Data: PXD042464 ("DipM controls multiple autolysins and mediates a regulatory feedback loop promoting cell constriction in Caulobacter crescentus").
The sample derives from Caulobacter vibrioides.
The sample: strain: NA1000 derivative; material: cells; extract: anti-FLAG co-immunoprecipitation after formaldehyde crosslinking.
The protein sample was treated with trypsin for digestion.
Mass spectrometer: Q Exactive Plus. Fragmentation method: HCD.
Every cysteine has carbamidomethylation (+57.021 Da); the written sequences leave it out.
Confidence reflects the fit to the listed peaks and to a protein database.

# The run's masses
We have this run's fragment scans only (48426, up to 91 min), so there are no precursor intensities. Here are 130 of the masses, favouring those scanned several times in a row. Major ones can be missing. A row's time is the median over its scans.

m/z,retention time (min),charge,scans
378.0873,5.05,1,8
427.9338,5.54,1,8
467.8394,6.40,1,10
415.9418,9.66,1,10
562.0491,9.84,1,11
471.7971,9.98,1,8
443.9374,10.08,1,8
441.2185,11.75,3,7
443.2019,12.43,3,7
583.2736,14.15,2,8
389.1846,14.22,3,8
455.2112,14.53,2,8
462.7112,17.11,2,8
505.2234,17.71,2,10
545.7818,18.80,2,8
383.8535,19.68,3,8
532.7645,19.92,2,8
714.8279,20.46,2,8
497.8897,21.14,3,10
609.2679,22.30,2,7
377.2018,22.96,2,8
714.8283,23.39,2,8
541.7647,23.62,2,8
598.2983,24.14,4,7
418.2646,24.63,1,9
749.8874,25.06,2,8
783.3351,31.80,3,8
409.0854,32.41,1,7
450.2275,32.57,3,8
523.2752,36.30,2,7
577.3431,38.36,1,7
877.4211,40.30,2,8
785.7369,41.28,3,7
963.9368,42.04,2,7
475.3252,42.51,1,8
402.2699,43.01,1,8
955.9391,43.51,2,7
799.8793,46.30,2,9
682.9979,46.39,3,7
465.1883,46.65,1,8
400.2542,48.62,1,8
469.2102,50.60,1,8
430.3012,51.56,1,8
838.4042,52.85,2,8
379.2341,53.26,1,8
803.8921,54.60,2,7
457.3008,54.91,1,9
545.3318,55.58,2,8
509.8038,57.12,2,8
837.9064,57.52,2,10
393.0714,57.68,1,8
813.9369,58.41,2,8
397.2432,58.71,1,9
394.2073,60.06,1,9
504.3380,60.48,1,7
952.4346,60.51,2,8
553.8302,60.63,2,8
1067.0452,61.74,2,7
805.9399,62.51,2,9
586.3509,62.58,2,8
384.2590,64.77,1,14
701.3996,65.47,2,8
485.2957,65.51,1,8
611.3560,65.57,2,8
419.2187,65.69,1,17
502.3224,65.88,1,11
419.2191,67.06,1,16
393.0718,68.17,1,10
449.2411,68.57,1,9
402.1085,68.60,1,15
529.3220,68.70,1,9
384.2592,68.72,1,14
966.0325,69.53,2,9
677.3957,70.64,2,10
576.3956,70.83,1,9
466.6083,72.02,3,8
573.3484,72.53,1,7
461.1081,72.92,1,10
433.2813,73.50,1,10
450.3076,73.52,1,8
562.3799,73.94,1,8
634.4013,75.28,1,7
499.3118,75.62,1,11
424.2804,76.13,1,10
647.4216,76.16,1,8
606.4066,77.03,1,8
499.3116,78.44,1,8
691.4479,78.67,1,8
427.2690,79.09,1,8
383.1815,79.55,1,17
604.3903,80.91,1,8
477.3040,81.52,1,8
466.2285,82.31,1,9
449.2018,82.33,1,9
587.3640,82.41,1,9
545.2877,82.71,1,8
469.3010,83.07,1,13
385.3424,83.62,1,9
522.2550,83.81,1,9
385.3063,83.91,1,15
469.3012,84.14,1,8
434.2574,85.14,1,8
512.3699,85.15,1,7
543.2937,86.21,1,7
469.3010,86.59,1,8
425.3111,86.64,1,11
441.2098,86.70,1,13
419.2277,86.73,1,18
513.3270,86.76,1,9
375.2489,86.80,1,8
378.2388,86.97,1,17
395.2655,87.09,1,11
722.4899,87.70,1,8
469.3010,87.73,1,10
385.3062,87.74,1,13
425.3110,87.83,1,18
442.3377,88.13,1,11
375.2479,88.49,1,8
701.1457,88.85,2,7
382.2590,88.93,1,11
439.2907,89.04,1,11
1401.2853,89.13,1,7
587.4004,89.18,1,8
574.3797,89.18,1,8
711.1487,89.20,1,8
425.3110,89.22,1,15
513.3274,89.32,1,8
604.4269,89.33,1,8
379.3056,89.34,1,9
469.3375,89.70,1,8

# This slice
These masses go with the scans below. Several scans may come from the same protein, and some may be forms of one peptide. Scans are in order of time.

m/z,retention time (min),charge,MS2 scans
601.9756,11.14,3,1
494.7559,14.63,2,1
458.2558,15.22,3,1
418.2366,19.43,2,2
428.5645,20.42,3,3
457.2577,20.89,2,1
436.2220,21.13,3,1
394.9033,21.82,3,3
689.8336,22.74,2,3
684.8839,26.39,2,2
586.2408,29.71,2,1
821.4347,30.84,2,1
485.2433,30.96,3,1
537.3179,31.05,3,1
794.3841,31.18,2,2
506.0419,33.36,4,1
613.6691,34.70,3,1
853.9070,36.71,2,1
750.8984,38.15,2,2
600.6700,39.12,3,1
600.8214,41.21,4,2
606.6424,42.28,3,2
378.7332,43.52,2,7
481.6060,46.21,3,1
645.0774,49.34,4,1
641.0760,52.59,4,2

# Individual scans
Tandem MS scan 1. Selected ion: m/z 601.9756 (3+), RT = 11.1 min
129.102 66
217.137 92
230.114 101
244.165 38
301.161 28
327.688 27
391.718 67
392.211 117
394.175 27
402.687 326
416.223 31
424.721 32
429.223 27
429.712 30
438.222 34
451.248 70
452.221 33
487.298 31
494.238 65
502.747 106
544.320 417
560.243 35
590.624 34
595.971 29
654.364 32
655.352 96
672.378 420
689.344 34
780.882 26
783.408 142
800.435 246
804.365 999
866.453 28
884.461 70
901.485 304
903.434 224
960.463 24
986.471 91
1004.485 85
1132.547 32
Peptide: no confident match

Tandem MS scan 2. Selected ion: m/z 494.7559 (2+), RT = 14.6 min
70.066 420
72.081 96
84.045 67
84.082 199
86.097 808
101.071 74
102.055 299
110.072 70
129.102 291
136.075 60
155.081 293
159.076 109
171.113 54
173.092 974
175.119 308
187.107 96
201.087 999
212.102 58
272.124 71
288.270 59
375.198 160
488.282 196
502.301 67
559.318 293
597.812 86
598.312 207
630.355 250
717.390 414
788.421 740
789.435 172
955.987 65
Peptide: AEASAALAER, 99%
Peak annotations: immonium E-H2O (84.05) | immonium L/I (86.10) | immonium E (102.06) | internal AS (159.08) | a2 (173.09) | y1 (175.12) | b2 (201.09) | b3 (272.12) | y3 (375.20) | y4 (488.28) | y5 (559.32) | y6 (630.36) | y7 (717.39) | y8 (788.42)

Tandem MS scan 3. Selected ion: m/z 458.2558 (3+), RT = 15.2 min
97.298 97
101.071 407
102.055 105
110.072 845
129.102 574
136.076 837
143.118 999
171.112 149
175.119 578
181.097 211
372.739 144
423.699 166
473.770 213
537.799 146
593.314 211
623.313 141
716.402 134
Peptide: AVQGASDTQLKVR, 90%
Peak annotations: immonium Q (101.07) | a2 (143.12) | b2 (171.11) | y1 (175.12) | y6++ (372.74) | y8++ (473.77) | y10++ (537.80) | y11-NH3++ (593.31)

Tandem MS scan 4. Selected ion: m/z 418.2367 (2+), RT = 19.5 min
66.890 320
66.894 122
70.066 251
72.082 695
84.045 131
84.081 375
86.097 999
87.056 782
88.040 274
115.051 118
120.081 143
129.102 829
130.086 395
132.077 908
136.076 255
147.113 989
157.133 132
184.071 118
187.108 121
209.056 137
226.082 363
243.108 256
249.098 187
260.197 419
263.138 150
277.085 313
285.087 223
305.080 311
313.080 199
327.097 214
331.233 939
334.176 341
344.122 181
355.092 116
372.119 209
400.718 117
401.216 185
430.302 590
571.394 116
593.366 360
Peptide: NQYVALK, 99%
Peak annotations: immonium V (72.08) | immonium Q-NH3 (84.05) | immonium K-NH3 (84.08) | immonium L/I (86.10) | a1 (87.06) | y1-H2O (129.10) | y1-NH3 (130.09) | immonium Y (136.08) | y1 (147.11) | b2-NH3 (226.08) | b2 (243.11) | y2 (260.20) | internal YV (263.14) | y3 (331.23) | internal YVA (334.18) | y4 (430.30) | y5 (593.37)

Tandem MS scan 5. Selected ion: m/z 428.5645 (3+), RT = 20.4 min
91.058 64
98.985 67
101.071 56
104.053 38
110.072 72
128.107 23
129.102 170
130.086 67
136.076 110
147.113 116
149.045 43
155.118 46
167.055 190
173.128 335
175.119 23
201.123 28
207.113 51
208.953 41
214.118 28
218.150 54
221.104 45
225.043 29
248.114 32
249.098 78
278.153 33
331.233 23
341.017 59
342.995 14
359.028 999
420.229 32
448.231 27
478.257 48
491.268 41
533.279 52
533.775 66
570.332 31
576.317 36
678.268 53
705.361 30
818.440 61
Peptide: TVQHLEGGMLAK, 99%
Peak annotations: immonium Q (101.07) | immonium M (104.05) | immonium H (110.07) | y1-H2O (129.10) | y1-NH3 (130.09) | y1 (147.11) | a2 (173.13) | b2 (201.12) | y2 (218.15) | y3 (331.23) | b4-H2O (448.23) | y9++ (478.26) | y10-H2O++ (533.28) | b10++ (533.78) | y6 (576.32) | y7 (705.36) | y8 (818.44)

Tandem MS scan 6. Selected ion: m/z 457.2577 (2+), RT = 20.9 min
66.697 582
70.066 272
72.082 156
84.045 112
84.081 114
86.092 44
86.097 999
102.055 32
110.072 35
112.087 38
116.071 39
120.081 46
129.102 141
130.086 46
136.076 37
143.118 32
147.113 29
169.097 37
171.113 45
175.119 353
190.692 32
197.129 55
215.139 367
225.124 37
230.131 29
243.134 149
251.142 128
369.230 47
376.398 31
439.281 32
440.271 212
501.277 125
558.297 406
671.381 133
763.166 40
Peptide: ELIGPTAGR, 95%
Peak annotations: immonium P (70.07) | immonium E-H2O (84.05) | immonium L/I (86.10) | a1 (102.06) | immonium R-NH3 (112.09) | internal IG-CO (143.12) | internal IG (171.11) | y1 (175.12) | a2 (215.14) | b2-H2O (225.12) | b2 (243.13) | y5++ (251.14) | y5 (501.28) | y6 (558.30) | y7 (671.38)

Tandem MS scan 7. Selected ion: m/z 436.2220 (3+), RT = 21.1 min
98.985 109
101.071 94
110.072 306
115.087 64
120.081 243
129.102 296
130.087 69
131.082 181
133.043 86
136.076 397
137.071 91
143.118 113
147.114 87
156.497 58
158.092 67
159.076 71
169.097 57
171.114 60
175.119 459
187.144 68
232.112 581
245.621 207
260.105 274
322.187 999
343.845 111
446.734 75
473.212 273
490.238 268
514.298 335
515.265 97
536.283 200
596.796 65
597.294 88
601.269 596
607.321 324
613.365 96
Peptide: SRNDQVAVDFR, 99%
Peak annotations: immonium Q (101.07) | immonium F (120.08) | internal VA-CO (143.12) | y1-NH3 (158.09) | internal VA (171.11) | y1 (175.12) | y2 (322.19) | b4 (473.21) | y4 (536.28) | b5 (601.27) | y5 (607.32)

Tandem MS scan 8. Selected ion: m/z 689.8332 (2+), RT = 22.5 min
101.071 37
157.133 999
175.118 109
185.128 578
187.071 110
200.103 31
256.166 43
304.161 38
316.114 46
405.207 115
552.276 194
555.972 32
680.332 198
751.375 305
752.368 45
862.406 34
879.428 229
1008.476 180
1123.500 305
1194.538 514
Peptide: AIADEQAQFTER, 99%
Peak annotations: immonium Q (101.07) | a2 (157.13) | y1 (175.12) | b2 (185.13) | internal AD (187.07) | internal QA (200.10) | b3 (256.17) | y2 (304.16) | internal ADE (316.11) | y3 (405.21) | y4 (552.28) | y5 (680.33) | y6 (751.38) | y7-NH3 (862.41) | y7 (879.43) | y8 (1008.48) | y9 (1123.50) | y10 (1194.54)

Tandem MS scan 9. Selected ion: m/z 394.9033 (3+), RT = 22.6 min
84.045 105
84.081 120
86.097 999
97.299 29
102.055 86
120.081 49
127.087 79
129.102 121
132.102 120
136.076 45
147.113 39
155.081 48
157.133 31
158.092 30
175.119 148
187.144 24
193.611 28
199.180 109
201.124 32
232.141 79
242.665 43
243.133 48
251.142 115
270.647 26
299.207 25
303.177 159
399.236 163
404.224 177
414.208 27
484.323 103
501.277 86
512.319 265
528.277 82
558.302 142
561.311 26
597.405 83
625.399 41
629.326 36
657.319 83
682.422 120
Compared with scan 6, the neutral mass is about 269.19 Da heavier. The peaks in common include that scan's y1, y5, y5++ and y6. Moved by the same mass: that scan's b2 to 512.32 (b4 here).
Peptide: LRELIGPTAGR, 99%
Peak annotations: immonium E-H2O (84.05) | immonium L/I (86.10) | immonium E (102.06) | b2-NH3++ (127.09) | internal GP (155.08) | y1-NH3 (158.09) | y1 (175.12) | y4-H2O++ (193.61) | y2 (232.14) | internal EL (243.13) | y5++ (251.14) | y6-H2O++ (270.65) | y3 (303.18) | b3 (399.24) | y4 (404.22) | a4 (484.32) | y5 (501.28) | b4 (512.32) | y6 (558.30) | a5 (597.41) | b5 (625.40) | b6 (682.42)

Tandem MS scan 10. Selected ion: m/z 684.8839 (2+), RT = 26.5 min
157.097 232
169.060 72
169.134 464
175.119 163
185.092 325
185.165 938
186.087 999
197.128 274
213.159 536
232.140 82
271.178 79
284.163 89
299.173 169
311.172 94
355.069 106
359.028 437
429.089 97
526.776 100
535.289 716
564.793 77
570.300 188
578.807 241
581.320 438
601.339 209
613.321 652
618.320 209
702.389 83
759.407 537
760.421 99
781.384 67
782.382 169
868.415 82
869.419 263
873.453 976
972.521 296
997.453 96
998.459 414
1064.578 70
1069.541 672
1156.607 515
Peptide: IVSPVNGTAQNLR, 99%
Peak annotations: internal SP-CO (157.10) | internal PV-CO (169.13) | y1 (175.12) | internal SP (185.09) | a2 (185.17) | internal PV (197.13) | b2 (213.16) | y2-NH3 (271.18) | internal PVN (311.17) | y10-NH3++ (526.78) | y10++ (535.29) | y11++ (578.81) | y5 (601.34) | y6 (702.39) | y7 (759.41) | y8 (873.45) | y9 (972.52) | y11 (1156.61)
Probably mixed in: ANIAESYASVEGR (2+, m/z 683.83): b2 (186.09) | y2 (232.14) | b3 (299.17) | y6 (618.32) | y7 (781.38) | y8 (868.42) | y9 (997.45)

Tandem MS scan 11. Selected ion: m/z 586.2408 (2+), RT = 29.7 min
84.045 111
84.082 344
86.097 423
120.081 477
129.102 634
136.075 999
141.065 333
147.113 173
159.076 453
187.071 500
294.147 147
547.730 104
Peptide: ADGDFDAWM(ox)K, 90%
Peak annotations: immonium K-NH3 (84.08) | immonium F (120.08) | y1-H2O (129.10) | y1 (147.11) | a2 (159.08) | b2 (187.07) | y2 (294.15)

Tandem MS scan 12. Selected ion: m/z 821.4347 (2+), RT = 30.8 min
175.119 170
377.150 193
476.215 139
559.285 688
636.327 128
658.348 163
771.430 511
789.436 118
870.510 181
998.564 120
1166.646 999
Peptide: VTAGM(ox)PAQVIVPTGER, 90%
Peak annotations: y1 (175.12) | internal TAGM(ox) (377.15) | b5 (476.22) | y5 (559.29) | y6 (658.35) | y7 (771.43) | prec-CH4SO++ (789.44) | y8 (870.51) | y9 (998.56) | y11 (1166.65)

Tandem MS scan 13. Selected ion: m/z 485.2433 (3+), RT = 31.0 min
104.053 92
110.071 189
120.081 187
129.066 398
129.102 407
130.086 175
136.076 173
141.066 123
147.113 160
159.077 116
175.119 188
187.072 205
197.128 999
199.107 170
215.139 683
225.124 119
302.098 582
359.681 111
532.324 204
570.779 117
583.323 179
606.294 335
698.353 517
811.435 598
Peptide: EIADDVIDHEGLK, 99%
Peak annotations: immonium H (110.07) | y1-H2O (129.10) | y1-NH3 (130.09) | y1 (147.11) | internal AD-CO (159.08) | internal AD (187.07) | a2 (215.14) | b2-H2O (225.12) | internal ADD (302.10) | y10++ (570.78) | y5 (583.32) | y11++ (606.29) | y6 (698.35) | y7 (811.44)

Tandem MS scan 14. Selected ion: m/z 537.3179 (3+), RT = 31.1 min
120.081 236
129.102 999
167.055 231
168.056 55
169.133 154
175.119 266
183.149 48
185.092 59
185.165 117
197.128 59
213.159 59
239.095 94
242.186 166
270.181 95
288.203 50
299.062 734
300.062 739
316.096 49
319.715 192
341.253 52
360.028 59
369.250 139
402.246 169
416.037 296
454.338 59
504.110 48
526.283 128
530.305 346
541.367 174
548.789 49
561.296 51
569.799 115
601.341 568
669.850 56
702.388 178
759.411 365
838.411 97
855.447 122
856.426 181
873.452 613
Against scan 10, this peptide measures about 241.18 Da heavier. The peaks in common include scan 10's y1, y5, y6, y7 and y8. Moved by the same mass: scan 10's b2 to 454.34 (b4 here).
Peptide: IKIVSPVNGTAQNLR, 99%
Peak annotations: b3-H2O++ (169.13) | y1 (175.12) | internal SP (185.09) | internal IV-CO (185.17) | internal PV (197.13) | internal IV (213.16) | b2 (242.19) | y2 (288.20) | b6++ (319.72) | internal KIV (341.25) | b7++ (369.25) | y3 (402.25) | b4 (454.34) | y10-H2O++ (526.28) | y4 (530.31) | b5 (541.37) | y11-H2O++ (569.80) | y5 (601.34) | y6 (702.39) | y7 (759.41) | y8-H2O (855.45) | y8-NH3 (856.43) | y8 (873.45)

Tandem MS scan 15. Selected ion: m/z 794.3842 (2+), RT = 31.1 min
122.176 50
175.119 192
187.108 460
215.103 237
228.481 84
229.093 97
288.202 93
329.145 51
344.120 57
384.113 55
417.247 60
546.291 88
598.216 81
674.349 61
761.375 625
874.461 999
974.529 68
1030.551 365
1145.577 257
Peptide: DVNNDGVLSQEELR, 99%
Peak annotations: y1 (175.12) | a2 (187.11) | b2 (215.10) | internal NN (229.09) | y2 (288.20) | b3 (329.15) | internal NND (344.12) | y3 (417.25) | y4 (546.29) | y5 (674.35) | y6 (761.38) | y7 (874.46) | y9 (1030.55) | y10 (1145.58)

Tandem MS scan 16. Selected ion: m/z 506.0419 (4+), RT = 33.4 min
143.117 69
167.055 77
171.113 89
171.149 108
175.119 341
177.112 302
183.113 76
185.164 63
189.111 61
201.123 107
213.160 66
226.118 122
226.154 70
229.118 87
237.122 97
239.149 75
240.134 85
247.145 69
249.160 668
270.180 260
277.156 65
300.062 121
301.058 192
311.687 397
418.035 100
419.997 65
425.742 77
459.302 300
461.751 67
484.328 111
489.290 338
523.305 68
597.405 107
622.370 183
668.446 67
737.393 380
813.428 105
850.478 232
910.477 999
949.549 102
Peptide: LDKPKYEVVVIDYGVKR, 99%
Peak annotations: y1 (175.12) | a2 (201.12) | b2 (229.12) | y5++ (311.69) | y7++ (425.74) | y4 (459.30) | y13+++ (523.31) | y5 (622.37) | y6 (737.39) | y7 (850.48) | y8 (949.55)

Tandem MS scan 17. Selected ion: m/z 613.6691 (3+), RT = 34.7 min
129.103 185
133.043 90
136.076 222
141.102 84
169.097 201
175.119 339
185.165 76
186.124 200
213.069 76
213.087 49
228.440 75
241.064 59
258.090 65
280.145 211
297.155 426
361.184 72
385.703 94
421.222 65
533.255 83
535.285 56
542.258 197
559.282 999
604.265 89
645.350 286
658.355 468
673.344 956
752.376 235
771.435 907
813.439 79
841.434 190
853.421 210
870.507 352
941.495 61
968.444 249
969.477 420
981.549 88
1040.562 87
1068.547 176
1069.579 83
Compared with scan 12, the neutral mass is about 197.13 Da heavier. The peaks in common include scan 12's y1, y5, y6, y7 and y8. Moved by the same mass: scan 12's b5 to 673.34 (b7 here).
Peptide: GRVTAGMPAQVIVPTGER, 99%
Peak annotations: internal PA-CO (141.10) | internal PA (169.10) | y1 (175.12) | y5++ (280.15) | internal PAQ (297.16) | y3 (361.18) | b8++ (385.70) | b9++ (421.22) | y5-NH3 (542.26) | y5 (559.28) | a7 (645.35) | y6 (658.36) | b7 (673.34) | y7 (771.44) | y16++ (813.44) | b9 (841.43) | y8 (870.51)

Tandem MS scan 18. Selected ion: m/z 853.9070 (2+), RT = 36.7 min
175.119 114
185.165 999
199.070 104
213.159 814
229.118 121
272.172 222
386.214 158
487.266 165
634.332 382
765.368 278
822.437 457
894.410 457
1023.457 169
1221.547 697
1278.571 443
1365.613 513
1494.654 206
Peptide: LVESGPTEEMFTNPR, 99%
Peak annotations: y1 (175.12) | a2 (185.17) | b2 (213.16) | internal VE (229.12) | y2 (272.17) | y3 (386.21) | y4 (487.27) | y5 (634.33) | y6 (765.37) | y7 (894.41) | y8 (1023.46) | y10 (1221.55) | y11 (1278.57) | y12 (1365.61) | y13 (1494.65)

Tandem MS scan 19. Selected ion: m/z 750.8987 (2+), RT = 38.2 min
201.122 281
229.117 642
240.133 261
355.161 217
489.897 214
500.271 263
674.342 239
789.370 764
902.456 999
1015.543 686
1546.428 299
Peptide: VEGSILIDGADVNAK, 90%
Peak annotations: a2 (201.12) | b2 (229.12) | b4-H2O (355.16) | y7 (674.34) | y8 (789.37) | y9 (902.46) | y10 (1015.54)

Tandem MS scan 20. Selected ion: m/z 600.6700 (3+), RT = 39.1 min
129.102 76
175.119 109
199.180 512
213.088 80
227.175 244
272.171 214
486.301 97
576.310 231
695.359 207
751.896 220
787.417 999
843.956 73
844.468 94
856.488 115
Peptide: LLALEREQASLSGSIGR, 90%
Peak annotations: y1 (175.12) | a2 (199.18) | b2 (227.18) | y6 (576.31) | y13++ (695.36) | y14++ (751.90) | y15++ (787.42) | y16++ (843.96)

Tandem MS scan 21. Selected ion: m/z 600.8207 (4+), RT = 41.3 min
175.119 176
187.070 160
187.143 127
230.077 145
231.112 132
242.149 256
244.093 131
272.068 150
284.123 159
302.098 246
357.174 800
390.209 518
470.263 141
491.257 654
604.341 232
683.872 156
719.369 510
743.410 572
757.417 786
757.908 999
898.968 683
Peptide: LLAERDQRPSISFPADLTSQR, 90%
Peak annotations: y1 (175.12) | internal AD (187.07) | internal DQ (244.09) | internal PAD (284.12) | y3 (390.21) | y4 (491.26) | y5 (604.34) | b12++ (683.87) | y6 (719.37) | b16++ (898.97)

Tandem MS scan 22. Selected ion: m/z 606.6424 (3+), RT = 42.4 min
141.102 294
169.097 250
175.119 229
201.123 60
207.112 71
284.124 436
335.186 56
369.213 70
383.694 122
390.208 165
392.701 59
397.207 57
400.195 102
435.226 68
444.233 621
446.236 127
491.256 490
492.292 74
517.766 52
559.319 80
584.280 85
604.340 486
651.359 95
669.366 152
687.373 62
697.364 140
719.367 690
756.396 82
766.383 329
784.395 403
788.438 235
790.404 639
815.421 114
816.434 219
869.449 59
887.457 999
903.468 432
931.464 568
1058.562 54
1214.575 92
Against scan 21, the neutral mass is about 582.35 Da lighter. The peaks in common include scan 21's y1, y3, y4, y5 and y6. Shifted by that mass, divided by the ion's charge: that scan's b12++ to 392.70 (b7++ here).
Peptide: DQRPSISFPADLTSQR, 99%
Peak annotations: internal PA-CO (141.10) | internal PA (169.10) | y1 (175.12) | internal PAD (284.12) | b7-H2O++ (383.69) | y3 (390.21) | b7++ (392.70) | internal PADL (397.21) | b3 (400.20) | y8-H2O++ (435.23) | y8++ (444.23) | y4 (491.26) | y9++ (517.77) | b5 (584.28) | y5 (604.34) | a6 (669.37) | b6 (697.36) | y6 (719.37) | a7 (756.40) | b7-H2O (766.38) | b7 (784.40) | y7 (790.40) | y8-H2O (869.45) | y8 (887.46) | a8 (903.47) | b8 (931.46) | b11 (1214.58)
Probably mixed in: LSRIETDLEAQLAAER (3+, m/z 605.66): b2 (201.12) | y4 (446.24) | y5 (559.32) | y6 (687.37) | b7 (815.42)

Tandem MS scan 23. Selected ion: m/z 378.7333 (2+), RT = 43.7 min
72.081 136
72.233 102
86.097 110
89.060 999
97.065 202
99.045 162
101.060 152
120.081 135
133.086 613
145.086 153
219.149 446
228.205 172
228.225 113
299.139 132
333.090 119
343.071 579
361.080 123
Peptide: no reliable match

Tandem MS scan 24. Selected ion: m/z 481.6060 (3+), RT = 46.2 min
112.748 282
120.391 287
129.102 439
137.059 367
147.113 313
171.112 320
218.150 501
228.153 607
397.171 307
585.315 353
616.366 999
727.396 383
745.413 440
Peptide: AKAWAGLEGLDLAK, 90%
Peak annotations: y1-H2O (129.10) | y1 (147.11) | internal GL (171.11) | y2 (218.15) | b6 (585.32) | y6 (616.37) | y7-H2O (727.40) | y7 (745.41)

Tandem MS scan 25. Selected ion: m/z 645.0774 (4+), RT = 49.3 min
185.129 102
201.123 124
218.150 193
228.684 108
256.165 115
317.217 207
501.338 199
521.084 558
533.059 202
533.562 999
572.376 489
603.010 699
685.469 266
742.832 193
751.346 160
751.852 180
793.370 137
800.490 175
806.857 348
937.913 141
Peptide: ETGM(ox)PHGVIAHSPDGQFDLAALVAK, 90%
Peak annotations: internal IA (185.13) | y2-NH3 (201.12) | y2 (218.15) | internal LAA (256.17) | y3 (317.22) | y5 (501.34) | y6 (572.38) | y7 (685.47) | b15-H2O++ (742.83) | b15++ (751.85) | y8 (800.49) | b16-H2O++ (806.86) | b18-H2O++ (937.91)

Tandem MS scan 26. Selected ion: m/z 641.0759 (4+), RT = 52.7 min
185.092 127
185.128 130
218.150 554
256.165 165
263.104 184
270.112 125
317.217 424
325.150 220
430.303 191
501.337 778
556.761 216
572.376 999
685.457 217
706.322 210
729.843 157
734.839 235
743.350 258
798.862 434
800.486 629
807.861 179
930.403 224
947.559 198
Against scan 25, this peptide measures about 16.01 Da lighter. Recurring here: scan 25's y2, y3, y5, y6, y7 and y8.
Peptide: ETGMPHGVIAHSPDGQFDLAALVAK, 90%
Peak annotations: internal SP (185.09) | internal IA (185.13) | y2 (218.15) | internal LAA (256.17) | internal FD (263.10) | b3-H2O (270.11) | y3 (317.22) | y4 (430.30) | y5 (501.34) | b11-H2O++ (556.76) | y6 (572.38) | y7 (685.46) | b14-H2O++ (706.32) | b15-H2O++ (734.84) | b16-H2O++ (798.86) | y8 (800.49) | b16++ (807.86) | b18-NH3++ (930.40) | y9 (947.56)

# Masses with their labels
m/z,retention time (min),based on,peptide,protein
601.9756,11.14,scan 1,unknown,-
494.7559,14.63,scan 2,AEASAALAER,EF hand domain protein (A0A0H3CBK9)
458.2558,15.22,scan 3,AVQGASDTQLKVR,rsaE
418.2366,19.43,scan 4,NQYVALK,rsaE
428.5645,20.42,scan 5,TVQHLEGGMLAK,rsaE
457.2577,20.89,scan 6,ELIGPTAGR,argH
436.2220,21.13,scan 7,SRNDQVAVDFR,argH
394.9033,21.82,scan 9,LRELIGPTAGR,argH
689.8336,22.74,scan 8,AIADEQAQFTER,rsaE
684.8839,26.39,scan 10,IVSPVNGTAQNLR,rsaE
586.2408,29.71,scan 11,ADGDFDAWM(ox)K,carA
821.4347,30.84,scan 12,VTAGM(ox)PAQVIVPTGER,rsaE
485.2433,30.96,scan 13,EIADDVIDHEGLK,rpoZ
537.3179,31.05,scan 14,IKIVSPVNGTAQNLR,rsaE
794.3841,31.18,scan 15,DVNNDGVLSQEELR,EF hand domain protein (A0A0H3CBK9)
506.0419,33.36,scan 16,LDKPKYEVVVIDYGVKR,carA
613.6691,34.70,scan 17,GRVTAGMPAQVIVPTGER,rsaE
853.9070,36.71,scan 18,LVESGPTEEMFTNPR,pstB
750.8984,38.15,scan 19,VEGSILIDGADVNAK,pstB
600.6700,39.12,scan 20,LLALEREQASLSGSIGR,rsaE
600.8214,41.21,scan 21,LLAERDQRPSISFPADLTSQR,rsaE
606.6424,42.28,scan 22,DQRPSISFPADLTSQR,rsaE
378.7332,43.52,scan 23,unknown,-
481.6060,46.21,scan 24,AKAWAGLEGLDLAK,carA
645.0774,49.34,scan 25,ETGM(ox)PHGVIAHSPDGQFDLAALVAK,carA
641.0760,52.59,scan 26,ETGMPHGVIAHSPDGQFDLAALVAK,carA

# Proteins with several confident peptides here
- Scans 2 and 15: 2 peptides of EF hand domain protein (CCNA_02838, A0A0H3CBK9). These scans cover residues 96-105 and 110-123 of its 133 residues.
- Scans 3, 4, 5, 8, 10, 12, 14, 17, 20, 21 and 22: 11 peptides of Membrane fusion protein (MFP) family protein (rsaE, A0A0H3C6E1). These scans cover residues 58-69, 101-107, 113-133, 141-152, 212-228, 236-248, 286-300 and 398-415 of its 436 residues.
- Scans 6, 7 and 9: 3 peptides of Argininosuccinate lyase (argH, Q9A683). These scans cover residues 89-99 and 105-115 of its 455 residues.
- Scans 11, 16, 24, 25 and 26: 4 peptides of Carbamoyl phosphate synthase small chain (carA, Q9A4J7). These scans cover residues 104-113, 134-172 and 196-212 of its 388 residues.
- Scans 18 and 19: 2 peptides of Phosphate import ATP-binding protein PstB (pstB, B8GYG4). These scans cover residues 84-98 and 247-261 of its 274 residues.